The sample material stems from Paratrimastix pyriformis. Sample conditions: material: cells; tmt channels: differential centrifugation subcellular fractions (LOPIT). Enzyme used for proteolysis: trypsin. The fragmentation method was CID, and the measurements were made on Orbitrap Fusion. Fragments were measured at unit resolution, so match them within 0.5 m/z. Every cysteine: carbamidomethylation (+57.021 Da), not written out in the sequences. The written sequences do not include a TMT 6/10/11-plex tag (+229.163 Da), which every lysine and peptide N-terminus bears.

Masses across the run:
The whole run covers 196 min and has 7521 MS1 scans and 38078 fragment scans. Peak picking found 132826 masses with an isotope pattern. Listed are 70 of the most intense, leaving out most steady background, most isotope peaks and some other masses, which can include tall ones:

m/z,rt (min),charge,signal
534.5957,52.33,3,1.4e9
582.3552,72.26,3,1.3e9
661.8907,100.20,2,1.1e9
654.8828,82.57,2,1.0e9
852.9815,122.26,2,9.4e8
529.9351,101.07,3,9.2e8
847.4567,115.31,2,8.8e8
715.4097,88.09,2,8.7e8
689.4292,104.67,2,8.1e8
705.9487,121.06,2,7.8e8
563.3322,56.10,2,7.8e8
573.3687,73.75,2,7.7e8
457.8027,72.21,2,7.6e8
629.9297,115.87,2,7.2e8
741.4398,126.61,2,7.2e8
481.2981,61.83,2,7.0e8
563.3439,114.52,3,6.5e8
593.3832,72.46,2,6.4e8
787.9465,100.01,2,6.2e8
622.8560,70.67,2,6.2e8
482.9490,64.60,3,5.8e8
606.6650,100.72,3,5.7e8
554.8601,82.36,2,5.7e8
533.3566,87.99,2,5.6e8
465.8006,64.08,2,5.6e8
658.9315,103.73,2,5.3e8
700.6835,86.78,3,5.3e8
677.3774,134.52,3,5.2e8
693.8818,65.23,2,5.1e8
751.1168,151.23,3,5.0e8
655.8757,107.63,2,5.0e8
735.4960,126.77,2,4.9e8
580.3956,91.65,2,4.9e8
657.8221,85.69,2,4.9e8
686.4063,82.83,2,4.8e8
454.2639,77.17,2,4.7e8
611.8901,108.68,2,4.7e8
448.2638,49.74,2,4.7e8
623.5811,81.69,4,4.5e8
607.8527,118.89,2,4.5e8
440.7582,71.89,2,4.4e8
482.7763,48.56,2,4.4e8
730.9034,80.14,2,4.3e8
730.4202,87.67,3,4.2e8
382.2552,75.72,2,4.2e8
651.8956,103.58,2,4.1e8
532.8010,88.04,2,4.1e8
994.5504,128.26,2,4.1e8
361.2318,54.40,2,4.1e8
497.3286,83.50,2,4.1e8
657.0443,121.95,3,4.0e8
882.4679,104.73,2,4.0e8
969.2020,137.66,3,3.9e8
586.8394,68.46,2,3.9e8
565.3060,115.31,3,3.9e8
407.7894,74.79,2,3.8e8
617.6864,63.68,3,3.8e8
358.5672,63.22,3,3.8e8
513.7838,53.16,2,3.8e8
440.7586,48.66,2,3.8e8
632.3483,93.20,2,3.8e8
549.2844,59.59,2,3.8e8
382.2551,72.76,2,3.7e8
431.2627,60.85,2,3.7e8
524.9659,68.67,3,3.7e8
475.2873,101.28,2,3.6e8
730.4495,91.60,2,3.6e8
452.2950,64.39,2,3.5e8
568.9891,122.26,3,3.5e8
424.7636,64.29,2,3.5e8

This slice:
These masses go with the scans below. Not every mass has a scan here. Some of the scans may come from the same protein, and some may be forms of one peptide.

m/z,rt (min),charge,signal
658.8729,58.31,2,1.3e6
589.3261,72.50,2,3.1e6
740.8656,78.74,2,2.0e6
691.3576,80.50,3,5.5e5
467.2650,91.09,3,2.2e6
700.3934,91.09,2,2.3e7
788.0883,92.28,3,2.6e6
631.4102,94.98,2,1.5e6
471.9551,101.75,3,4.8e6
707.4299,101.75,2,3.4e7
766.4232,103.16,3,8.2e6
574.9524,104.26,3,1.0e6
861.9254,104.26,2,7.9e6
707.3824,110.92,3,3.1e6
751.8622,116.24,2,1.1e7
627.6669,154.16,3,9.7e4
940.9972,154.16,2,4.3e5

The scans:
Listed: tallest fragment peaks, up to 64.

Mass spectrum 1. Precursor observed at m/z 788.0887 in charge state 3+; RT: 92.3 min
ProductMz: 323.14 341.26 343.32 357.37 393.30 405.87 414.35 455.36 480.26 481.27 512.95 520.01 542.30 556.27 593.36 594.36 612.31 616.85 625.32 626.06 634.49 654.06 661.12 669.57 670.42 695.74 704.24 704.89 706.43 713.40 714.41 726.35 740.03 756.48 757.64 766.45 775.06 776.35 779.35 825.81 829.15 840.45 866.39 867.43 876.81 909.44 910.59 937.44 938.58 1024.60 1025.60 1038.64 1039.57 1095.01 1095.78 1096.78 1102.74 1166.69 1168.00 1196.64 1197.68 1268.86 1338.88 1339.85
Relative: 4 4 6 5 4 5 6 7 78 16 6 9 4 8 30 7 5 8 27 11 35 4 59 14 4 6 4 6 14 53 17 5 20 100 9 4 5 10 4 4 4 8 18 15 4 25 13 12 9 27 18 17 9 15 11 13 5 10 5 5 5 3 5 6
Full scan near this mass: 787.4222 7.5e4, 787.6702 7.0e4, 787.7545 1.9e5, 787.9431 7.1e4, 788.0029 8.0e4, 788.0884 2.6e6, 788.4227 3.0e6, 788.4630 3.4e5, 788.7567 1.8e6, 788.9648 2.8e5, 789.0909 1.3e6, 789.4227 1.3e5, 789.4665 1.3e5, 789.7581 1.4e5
Matched peaks: y4 at 480.26, y5 at 593.36, y6 at 706.43, y7 at 866.39, y8 at 937.44, y9 at 1024.60, y11 at 1196.64, b1 at 343.32, b2 at 414.35, b3 at 542.30, b7 at 909.44, b8 at 1038.64, b8++ at 520.01, b9 at 1166.69, b10++ at 634.49, b11 at 1338.88, b14++ at 829.15, b19++ at 1095.01, b10-H2O++ at 625.32, b11-H2O++ at 661.12, b13-H2O++ at 740.03, b5 or b12++ at 713.40, y4 13C at 481.27, y5 13C at 594.36, b7 13C at 910.59, y8 13C at 938.58, y9 13C at 1025.60, b8 13C at 1039.57, y11 13C at 1197.68
ID: IAQGNPVEQTASACILPAHR (prob. 99%)

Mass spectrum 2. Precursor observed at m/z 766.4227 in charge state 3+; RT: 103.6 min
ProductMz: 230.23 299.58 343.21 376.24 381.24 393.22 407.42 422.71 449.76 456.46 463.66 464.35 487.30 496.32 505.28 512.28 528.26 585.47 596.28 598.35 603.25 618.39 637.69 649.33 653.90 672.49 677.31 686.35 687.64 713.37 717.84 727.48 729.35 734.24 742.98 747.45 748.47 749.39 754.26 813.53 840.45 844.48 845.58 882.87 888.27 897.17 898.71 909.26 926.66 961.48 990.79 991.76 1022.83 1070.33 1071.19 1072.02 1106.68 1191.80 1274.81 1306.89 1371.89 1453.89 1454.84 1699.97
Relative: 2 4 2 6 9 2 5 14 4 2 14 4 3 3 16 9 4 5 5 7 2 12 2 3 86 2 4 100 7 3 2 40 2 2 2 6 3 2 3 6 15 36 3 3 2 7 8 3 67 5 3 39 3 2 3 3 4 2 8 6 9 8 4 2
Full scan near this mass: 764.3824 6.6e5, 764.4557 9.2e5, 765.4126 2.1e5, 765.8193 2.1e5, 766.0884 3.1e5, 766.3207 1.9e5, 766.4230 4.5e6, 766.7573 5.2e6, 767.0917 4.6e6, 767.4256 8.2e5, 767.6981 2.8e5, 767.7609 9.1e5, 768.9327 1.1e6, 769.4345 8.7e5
Matched peaks: y1 at 376.24, y2 at 505.28, y3 at 618.39, y4 at 747.45, y5 at 844.48, y5++ at 422.71, y6 at 991.76, y6++ at 496.32, y7 at 1106.68, y9 at 1274.81, y10 at 1371.89, y10++ at 686.35, y11++ at 742.98, y14 at 1699.97, b3 at 598.35, b6 at 813.53, b6++ at 407.42, b7 at 926.66, b7++ at 463.66, b8++ at 512.28, b10 at 1191.80, b11 at 1306.89, b11++ at 653.90, b12 at 1453.89, b12++ at 727.48, b14++ at 840.45, b15++ at 897.17, a7 at 898.71, y4 13C at 748.47, y5 13C at 845.58, b12 13C at 1454.84
ID: RPDGSAIPPADFPEIEK (prob. 99%)

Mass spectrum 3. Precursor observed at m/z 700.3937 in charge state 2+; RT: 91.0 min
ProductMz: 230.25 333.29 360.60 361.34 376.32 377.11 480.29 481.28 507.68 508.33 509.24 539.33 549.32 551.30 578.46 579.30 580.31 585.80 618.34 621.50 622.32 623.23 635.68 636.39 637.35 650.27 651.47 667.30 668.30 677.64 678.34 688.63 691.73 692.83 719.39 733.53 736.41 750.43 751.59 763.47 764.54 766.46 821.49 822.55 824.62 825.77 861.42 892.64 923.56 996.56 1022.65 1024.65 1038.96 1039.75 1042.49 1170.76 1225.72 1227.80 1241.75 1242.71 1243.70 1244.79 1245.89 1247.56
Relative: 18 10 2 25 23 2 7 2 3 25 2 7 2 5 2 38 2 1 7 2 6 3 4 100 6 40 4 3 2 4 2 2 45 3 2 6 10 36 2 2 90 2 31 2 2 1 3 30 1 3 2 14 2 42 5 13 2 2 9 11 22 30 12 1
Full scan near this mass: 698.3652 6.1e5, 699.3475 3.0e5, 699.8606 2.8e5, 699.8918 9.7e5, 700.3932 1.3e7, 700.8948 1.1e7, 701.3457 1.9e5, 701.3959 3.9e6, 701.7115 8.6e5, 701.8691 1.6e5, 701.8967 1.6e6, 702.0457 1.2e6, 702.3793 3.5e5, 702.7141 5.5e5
Matched peaks: y1 at 376.32, y2 at 539.33, y3 at 636.39, y4 at 750.43, y5 at 821.49, y6 at 892.64, y7 at 1039.75, b1 at 361.34, b2 at 508.33, b3 at 579.30, b4 at 650.27, b5 at 764.54, b6 at 861.42, b7 at 1024.65, y3-H2O at 618.34, y4-NH3 at 733.53, a1 at 333.29, a2 at 480.29, a3 at 551.30, a4 at 622.32, a5 at 736.41, a7 at 996.56, parent-H2O++ at 691.73, b2 13C at 509.24, b3 13C at 580.31, y3 13C at 637.35, b4 13C at 651.47, y4 13C at 751.59, y5 13C at 822.55
ID: MFAANPYK (prob. 99%)

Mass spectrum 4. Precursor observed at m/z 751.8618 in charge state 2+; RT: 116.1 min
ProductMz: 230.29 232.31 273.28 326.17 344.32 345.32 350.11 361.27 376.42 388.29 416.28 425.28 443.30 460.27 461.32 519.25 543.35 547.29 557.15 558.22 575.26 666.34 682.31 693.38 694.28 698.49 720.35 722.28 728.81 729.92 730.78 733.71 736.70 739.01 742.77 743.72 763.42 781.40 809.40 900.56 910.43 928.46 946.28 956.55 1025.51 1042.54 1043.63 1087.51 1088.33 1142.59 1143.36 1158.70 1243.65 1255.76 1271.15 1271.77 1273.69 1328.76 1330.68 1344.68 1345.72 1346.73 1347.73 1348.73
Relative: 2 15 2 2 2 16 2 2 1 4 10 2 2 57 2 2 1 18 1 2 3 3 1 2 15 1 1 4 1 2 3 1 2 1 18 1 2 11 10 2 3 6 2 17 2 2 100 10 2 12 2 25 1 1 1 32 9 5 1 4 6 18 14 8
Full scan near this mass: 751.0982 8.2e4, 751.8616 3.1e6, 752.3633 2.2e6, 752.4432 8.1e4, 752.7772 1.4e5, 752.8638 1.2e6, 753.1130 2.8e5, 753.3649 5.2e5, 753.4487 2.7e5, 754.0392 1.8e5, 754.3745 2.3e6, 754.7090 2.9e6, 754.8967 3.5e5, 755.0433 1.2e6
Matched peaks: y2 at 232.31, y3 at 361.27, y4 at 460.27, y5 at 575.26, y6 at 722.28, y7 at 809.40, y8 at 956.55, y9 at 1087.51, y10 at 1158.70, b1 at 345.32, b2 at 416.28, b3 at 547.29, b4 at 694.28, b5 at 781.40, b6 at 928.46, b7 at 1043.63, b8 at 1142.59, b9 at 1271.77, b10 at 1328.76, y3-NH3 at 344.32, b5-H2O at 763.42, b6-H2O at 910.43, a2 at 388.29, a3 at 519.25, a4 at 666.34, a6 at 900.56, parent-H2O++ at 742.77, y4 13C at 461.32, y9 13C at 1088.33
ID: DAMFSFDVEGR (prob. 99%)

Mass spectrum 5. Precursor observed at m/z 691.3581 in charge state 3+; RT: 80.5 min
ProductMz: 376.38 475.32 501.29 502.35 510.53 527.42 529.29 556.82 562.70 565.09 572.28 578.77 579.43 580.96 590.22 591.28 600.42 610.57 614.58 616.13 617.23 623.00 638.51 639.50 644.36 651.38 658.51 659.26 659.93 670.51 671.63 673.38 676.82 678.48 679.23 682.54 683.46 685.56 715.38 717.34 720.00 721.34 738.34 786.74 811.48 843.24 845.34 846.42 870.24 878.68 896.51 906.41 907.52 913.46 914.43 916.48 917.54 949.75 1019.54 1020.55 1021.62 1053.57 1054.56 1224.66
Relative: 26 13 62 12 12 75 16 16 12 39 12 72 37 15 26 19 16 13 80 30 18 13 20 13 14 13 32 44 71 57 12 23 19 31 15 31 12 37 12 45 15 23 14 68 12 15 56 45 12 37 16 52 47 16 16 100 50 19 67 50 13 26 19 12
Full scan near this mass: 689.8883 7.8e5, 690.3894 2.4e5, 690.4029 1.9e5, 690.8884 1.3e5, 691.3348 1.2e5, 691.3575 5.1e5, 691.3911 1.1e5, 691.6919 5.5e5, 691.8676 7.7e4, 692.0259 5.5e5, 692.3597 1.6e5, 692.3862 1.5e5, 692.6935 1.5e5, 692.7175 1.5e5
Matched peaks: y5 at 501.29, y7 at 717.34, y8 at 845.34, y9 at 916.48, y10 at 1053.57, y10++ at 527.42, y13++ at 676.82, b3 at 590.22, b4 at 721.34, b6 at 906.41, b7 at 1019.54, b8++ at 578.77, b9++ at 614.58, b10++ at 678.48, b12++ at 786.74, b13++ at 843.24, b14++ at 878.68, b15++ at 914.43, b16++ at 949.75, b3-H2O at 572.28, b11-H2O++ at 720.00, parent-H2O+++ at 685.56, y5 13C at 502.35, y9 13C at 917.54, b7 13C at 1020.55, y10 13C at 1054.56
ID: CTVMGQLHAQTDLAAAR (prob. 99%)

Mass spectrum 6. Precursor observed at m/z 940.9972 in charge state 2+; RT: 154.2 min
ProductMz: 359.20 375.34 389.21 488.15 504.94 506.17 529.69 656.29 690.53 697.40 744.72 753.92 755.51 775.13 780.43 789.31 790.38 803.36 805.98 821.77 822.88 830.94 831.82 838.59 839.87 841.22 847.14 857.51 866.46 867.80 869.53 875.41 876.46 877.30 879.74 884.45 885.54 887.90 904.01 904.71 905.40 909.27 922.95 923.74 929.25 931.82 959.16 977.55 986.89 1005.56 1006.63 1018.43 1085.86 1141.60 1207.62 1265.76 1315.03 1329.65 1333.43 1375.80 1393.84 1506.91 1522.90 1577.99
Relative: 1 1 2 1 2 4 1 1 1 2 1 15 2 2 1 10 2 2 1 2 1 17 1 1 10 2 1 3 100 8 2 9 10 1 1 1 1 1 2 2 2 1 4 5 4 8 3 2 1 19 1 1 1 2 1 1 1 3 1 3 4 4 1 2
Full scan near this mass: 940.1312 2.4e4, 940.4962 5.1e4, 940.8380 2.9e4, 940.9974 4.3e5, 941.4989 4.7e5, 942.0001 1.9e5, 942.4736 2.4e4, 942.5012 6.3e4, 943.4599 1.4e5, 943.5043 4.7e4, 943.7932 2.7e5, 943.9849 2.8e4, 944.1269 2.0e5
Matched peaks: b2 at 506.17, b7 at 1005.56, b10 at 1393.84, b11 at 1506.91, y8 or a6 at 876.46, parent-H2O++ at 931.82, b7 13C at 1006.63
ID: EFPAETTPYQIATAL (prob. 99%)

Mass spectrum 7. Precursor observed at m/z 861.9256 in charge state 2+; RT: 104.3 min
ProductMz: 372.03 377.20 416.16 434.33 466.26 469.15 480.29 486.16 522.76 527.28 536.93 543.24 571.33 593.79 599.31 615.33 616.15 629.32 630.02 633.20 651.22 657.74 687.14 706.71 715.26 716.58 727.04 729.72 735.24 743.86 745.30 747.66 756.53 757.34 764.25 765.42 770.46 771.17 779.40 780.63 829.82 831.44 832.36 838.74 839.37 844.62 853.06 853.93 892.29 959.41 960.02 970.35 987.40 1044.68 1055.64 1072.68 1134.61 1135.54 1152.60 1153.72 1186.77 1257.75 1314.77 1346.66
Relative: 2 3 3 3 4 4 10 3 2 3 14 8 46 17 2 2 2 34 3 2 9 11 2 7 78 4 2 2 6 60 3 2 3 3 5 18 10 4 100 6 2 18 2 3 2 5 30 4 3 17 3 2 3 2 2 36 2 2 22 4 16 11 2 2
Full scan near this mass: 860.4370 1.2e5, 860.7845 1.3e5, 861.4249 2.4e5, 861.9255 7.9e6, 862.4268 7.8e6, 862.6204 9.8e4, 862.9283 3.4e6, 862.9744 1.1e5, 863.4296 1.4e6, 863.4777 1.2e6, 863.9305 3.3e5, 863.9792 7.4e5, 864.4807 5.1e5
Matched peaks: y5 at 466.26, y7 at 651.22, y8 at 764.25, y9 at 892.29, y11 at 1152.60, b1 at 377.20, b2 at 434.33, b3 at 571.33, b5 at 831.44, b6 at 959.41, b7 at 1072.68, b8 at 1186.77, b8++ at 593.79, b9 at 1257.75, b9++ at 629.32, b10 at 1314.77, b10++ at 657.74, b11++ at 715.26, b12++ at 743.86, b13++ at 779.40, y7-H2O at 633.20, b2-H2O at 416.16, b13-H2O++ at 770.46, a3 at 543.24, b7++ or y6 at 536.93, parent-H2O++ at 853.06, b5 13C at 832.36, y11 13C at 1153.72
ID: FGHPYQINAGDGAF (prob. 99%)

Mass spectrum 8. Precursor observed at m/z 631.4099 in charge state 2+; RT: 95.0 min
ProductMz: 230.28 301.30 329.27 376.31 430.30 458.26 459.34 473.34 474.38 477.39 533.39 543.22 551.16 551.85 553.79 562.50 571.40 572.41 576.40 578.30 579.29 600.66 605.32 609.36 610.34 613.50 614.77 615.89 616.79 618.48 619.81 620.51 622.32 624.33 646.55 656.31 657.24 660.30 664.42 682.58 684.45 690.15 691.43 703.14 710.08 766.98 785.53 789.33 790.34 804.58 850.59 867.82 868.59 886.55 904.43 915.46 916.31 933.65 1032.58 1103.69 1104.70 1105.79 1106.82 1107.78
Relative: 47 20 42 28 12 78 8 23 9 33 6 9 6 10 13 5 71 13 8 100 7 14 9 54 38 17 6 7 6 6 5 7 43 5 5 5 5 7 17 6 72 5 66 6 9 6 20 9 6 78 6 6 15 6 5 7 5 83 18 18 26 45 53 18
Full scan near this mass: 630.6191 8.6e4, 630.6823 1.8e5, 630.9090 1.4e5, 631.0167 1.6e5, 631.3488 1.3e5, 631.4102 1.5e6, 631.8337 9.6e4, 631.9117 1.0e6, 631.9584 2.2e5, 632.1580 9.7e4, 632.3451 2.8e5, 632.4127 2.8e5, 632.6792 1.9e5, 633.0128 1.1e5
Matched peaks: y1 at 376.31, y2 at 477.39, y3 at 578.30, y4 at 691.43, y5 at 804.58, y6 at 933.65, b1 at 329.27, b2 at 458.26, b3 at 571.40, b4 at 684.45, b5 at 785.53, b6 at 886.55, b6-H2O at 868.59, a1 at 301.30, a2 at 430.30, parent-H2O++ at 622.32, b3 13C at 572.41, y3 13C at 579.29
ID: VELITTK (prob. 99%)

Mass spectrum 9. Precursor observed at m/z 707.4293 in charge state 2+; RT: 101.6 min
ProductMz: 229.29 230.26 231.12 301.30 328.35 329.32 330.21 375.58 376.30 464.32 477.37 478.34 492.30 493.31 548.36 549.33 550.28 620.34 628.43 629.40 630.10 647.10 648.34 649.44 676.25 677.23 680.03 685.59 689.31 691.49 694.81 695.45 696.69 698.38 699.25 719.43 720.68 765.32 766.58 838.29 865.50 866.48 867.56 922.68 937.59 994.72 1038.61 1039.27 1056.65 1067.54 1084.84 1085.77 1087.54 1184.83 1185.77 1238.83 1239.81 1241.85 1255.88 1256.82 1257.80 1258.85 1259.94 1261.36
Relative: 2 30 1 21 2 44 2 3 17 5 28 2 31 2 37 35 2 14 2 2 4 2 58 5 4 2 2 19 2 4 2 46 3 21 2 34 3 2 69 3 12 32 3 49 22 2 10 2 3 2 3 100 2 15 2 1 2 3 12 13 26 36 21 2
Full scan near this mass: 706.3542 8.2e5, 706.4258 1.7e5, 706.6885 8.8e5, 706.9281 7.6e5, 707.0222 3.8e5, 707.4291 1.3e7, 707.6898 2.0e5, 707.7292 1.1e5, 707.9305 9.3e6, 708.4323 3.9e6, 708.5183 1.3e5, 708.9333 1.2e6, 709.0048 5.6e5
Matched peaks: y1 at 376.30, y2 at 477.37, y3 at 548.36, y4 at 695.45, y5 at 766.58, y6 at 865.50, y7 at 922.68, y8 at 1085.77, b1 at 329.32, b2 at 492.30, b4 at 648.34, b5 at 719.43, b6 at 866.48, b7 at 937.59, b8 at 1038.61, y8-H2O at 1067.54, a1 at 301.30, a2 at 464.32, a4 at 620.34, a5 at 691.49, parent-H2O++ at 698.38, y2 13C at 478.34, b2 13C at 493.31, b4 13C at 649.44, b6 13C at 867.56
ID: VYGVAFATK (prob. 99%)

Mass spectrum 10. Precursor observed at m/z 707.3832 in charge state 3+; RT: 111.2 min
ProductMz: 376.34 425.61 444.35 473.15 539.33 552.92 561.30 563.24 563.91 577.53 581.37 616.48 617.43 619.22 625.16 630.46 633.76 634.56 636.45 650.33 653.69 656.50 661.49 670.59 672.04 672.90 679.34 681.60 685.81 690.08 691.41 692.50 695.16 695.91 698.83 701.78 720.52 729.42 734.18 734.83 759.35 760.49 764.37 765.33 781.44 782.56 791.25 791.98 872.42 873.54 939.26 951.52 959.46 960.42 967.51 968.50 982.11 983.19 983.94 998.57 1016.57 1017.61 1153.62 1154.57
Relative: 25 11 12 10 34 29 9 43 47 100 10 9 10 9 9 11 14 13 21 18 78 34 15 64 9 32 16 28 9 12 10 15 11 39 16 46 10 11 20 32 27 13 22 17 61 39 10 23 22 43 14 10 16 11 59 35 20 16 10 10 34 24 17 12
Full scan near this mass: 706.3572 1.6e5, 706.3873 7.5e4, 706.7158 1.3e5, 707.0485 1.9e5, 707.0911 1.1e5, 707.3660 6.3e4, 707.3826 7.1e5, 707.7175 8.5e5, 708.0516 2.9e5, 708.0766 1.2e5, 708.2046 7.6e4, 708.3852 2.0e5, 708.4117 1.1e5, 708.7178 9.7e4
Matched peaks: y1 at 376.34, y2 at 539.33, y4 at 781.44, y5 at 967.51, y6++ at 552.92, y7++ at 581.37, y8++ at 625.16, y9++ at 681.60, b2 at 444.35, b3 at 630.46, b4 at 759.35, b5 at 872.42, b6 at 959.46, b7 at 1016.57, b8 at 1153.62, b8++ at 577.53, b9++ at 670.59, b10++ at 734.83, y4-NH3 at 764.37, b7-H2O at 998.57, b9-H2O++ at 661.49, b4 13C at 760.49, y4 13C at 782.56, b6 13C at 960.42, y5 13C at 968.50, b7 13C at 1017.61, b8 13C at 1154.57
ID: TLWEISGHWQNYK (prob. 99%)

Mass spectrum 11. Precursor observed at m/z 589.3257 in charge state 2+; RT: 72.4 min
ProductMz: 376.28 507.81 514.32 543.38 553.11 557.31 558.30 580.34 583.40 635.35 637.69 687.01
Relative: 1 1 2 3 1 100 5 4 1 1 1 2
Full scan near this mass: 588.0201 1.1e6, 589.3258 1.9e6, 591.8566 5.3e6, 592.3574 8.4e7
Matched peaks: y5 at 543.38, parent-H2O++ at 580.34
ID: EM[+15.9949]ELAALR (prob. 60%) / something else (prob. 40%)

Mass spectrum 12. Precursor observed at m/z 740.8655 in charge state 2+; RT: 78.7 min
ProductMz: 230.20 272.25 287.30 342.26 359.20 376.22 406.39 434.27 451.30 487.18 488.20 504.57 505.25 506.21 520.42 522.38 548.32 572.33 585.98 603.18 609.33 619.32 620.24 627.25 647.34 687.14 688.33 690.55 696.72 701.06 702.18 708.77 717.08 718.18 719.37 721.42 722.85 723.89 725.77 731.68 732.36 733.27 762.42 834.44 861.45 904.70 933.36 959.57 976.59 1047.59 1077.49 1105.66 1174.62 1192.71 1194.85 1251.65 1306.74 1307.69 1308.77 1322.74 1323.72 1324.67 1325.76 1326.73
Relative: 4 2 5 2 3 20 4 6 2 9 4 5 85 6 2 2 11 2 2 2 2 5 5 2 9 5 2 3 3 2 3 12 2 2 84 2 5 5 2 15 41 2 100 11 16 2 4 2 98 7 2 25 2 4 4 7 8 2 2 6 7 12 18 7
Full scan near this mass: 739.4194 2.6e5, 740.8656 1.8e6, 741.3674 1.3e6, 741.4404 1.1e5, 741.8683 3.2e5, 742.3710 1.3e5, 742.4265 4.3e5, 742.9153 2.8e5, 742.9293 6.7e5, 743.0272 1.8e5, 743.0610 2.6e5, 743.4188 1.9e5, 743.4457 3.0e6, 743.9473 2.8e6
Matched peaks: y3 at 376.22, y4 at 505.25, y6 at 719.37, y7 at 834.44, y8 at 933.36, y9 at 1047.59, b1 at 287.30, b2 at 434.27, b3 at 548.32, b4 at 647.34, b5 at 762.42, b6 at 861.45, b7 at 976.59, b8 at 1105.66, b9 at 1192.71, b10 at 1306.74, y2-NH3 at 272.25, y3-NH3 at 359.20, y4-H2O at 487.18, y5-NH3 at 603.18, b7-NH3 at 959.57, b9-H2O at 1174.62, a2 at 406.39, a3 at 520.42, a4 at 619.32, parent-H2O++ at 732.36, y4 13C at 506.21, b10 13C at 1307.69
ID: GFNVDVDESNR (prob. 99%)

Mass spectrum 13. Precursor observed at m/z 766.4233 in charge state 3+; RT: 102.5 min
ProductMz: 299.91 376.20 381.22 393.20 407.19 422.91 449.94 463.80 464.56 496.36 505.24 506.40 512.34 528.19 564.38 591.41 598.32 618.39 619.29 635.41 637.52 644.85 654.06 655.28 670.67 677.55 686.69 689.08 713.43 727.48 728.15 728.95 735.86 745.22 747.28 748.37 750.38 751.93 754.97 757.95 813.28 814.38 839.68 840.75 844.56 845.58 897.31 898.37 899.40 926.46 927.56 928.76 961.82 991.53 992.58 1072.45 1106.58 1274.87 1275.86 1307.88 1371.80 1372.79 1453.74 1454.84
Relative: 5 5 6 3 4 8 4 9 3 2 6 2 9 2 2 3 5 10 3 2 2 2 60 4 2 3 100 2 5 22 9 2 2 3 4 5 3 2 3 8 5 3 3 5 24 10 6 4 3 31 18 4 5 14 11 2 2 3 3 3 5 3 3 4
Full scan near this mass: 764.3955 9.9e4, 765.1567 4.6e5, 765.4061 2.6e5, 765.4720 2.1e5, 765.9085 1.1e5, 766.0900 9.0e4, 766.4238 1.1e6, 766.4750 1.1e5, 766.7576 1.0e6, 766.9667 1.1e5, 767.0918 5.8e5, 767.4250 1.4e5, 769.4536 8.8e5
Same precursor as scan 2. Recurring here: scan 2's y3, y5, y5++, y6, y6++, y7, y10 and y10++.
Matched peaks: y1 at 376.20, y2 at 505.24, y3 at 618.39, y5 at 844.56, y5++ at 422.91, y6 at 991.53, y6++ at 496.36, y7 at 1106.58, y10 at 1371.80, y10++ at 686.69, b3 at 598.32, b6++ at 407.19, b7 at 926.46, b7++ at 463.80, b8++ at 512.34, b11++ at 654.06, b12 at 1453.74, b12++ at 727.48, b11-H2O++ at 644.85, y2 13C at 506.40, y3 13C at 619.29, y5 13C at 845.58, b7 13C at 927.56, y6 13C at 992.58, y10 13C at 1372.79
ID: RPDGSAIPPADFPEIEK (prob. 99%)

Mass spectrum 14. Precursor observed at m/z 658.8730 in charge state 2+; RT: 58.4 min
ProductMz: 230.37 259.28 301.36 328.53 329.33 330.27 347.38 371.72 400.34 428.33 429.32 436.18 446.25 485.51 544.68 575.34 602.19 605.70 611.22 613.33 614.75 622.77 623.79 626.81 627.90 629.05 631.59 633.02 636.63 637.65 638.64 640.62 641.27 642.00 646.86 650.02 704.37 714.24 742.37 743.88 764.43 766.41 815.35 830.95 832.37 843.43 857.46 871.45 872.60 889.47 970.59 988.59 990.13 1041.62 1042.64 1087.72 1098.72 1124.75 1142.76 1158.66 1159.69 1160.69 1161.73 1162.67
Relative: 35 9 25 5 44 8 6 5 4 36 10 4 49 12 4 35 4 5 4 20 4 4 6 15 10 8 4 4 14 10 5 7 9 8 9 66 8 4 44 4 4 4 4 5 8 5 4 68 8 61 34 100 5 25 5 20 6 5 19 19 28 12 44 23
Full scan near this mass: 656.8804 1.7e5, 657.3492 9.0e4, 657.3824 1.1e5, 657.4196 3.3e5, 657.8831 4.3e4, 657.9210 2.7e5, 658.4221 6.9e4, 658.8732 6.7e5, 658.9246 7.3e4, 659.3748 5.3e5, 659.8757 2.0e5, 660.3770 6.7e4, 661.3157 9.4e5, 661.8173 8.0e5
Matched peaks: y3 at 347.38, y4 at 446.25, y5 at 575.34, y6 at 704.37, y7 at 832.37, y8 at 889.47, y9 at 988.59, b1 at 329.33, b2 at 428.33, b3 at 485.51, b4 at 613.33, b5 at 742.37, b6 at 871.45, b7 at 970.59, b8 at 1041.62, b9 at 1142.76, y2-NH3 at 259.28, y7-NH3 at 815.35, b9-H2O at 1124.75, a1 at 301.36, a2 at 400.34, a6 at 843.43, parent-H2O++ at 650.02, b6 13C at 872.60, b8 13C at 1042.64
ID: VVGQEEVATR (prob. 99%)

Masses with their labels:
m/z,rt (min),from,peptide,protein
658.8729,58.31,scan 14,VVGQEEVATR,threonine--tRNA ligase (A0ABQ8UUP6)
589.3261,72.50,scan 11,EM[+15.9949]ELAALR (uncertain),"threonine--tRNA ligase (A0ABQ8UUP6), if the peptide is right"
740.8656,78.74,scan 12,GFNVDVDESNR,threonine--tRNA ligase (A0ABQ8UUP6)
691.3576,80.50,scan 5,CTVMGQLHAQTDLAAAR,CUB domain-containing protein (A0ABQ8UVL7)
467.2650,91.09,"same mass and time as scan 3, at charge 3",MFAANPYK,threonine--tRNA ligase (A0ABQ8UUP6)
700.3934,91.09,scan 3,MFAANPYK,threonine--tRNA ligase (A0ABQ8UUP6)
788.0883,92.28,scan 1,IAQGNPVEQTASACILPAHR,CUB domain-containing protein (A0ABQ8UVL7)
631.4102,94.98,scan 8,VELITTK,threonine--tRNA ligase (A0ABQ8UUP6)
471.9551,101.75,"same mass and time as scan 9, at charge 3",VYGVAFATK,threonine--tRNA ligase (A0ABQ8UUP6)
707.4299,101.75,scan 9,VYGVAFATK,threonine--tRNA ligase (A0ABQ8UUP6)
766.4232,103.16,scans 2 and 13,RPDGSAIPPADFPEIEK,threonine--tRNA ligase (A0ABQ8UUP6)
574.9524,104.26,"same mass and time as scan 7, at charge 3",FGHPYQINAGDGAF,threonine--tRNA ligase (A0ABQ8UUP6)
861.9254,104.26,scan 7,FGHPYQINAGDGAF,threonine--tRNA ligase (A0ABQ8UUP6)
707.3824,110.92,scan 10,TLWEISGHWQNYK,threonine--tRNA ligase (A0ABQ8UUP6)
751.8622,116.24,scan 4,DAMFSFDVEGR,threonine--tRNA ligase (A0ABQ8UUP6)
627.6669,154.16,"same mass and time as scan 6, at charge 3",EFPAETTPYQIATAL,threonine--tRNA ligase (A0ABQ8UUP6)
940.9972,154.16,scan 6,EFPAETTPYQIATAL,threonine--tRNA ligase (A0ABQ8UUP6)

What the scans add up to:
- Scans 1 and 5: 2 peptides of CUB domain-containing protein (PAPYR_1095, A0ABQ8UVL7). These scans cover residues 302-321 and 574-590 of its 829 residues.
- Scans 2, 3, 4, 6, 7, 8, 9, 10, 12, 13 and 14: 10 peptides of threonine--tRNA ligase (PAPYR_30, A0ABQ8UUP6). These scans cover residues 15-29, 114-130, 155-169, 224-232, 308-331, 453-466, 644-654 and 673-682 of its 717 residues. Scan 11 may belong here too.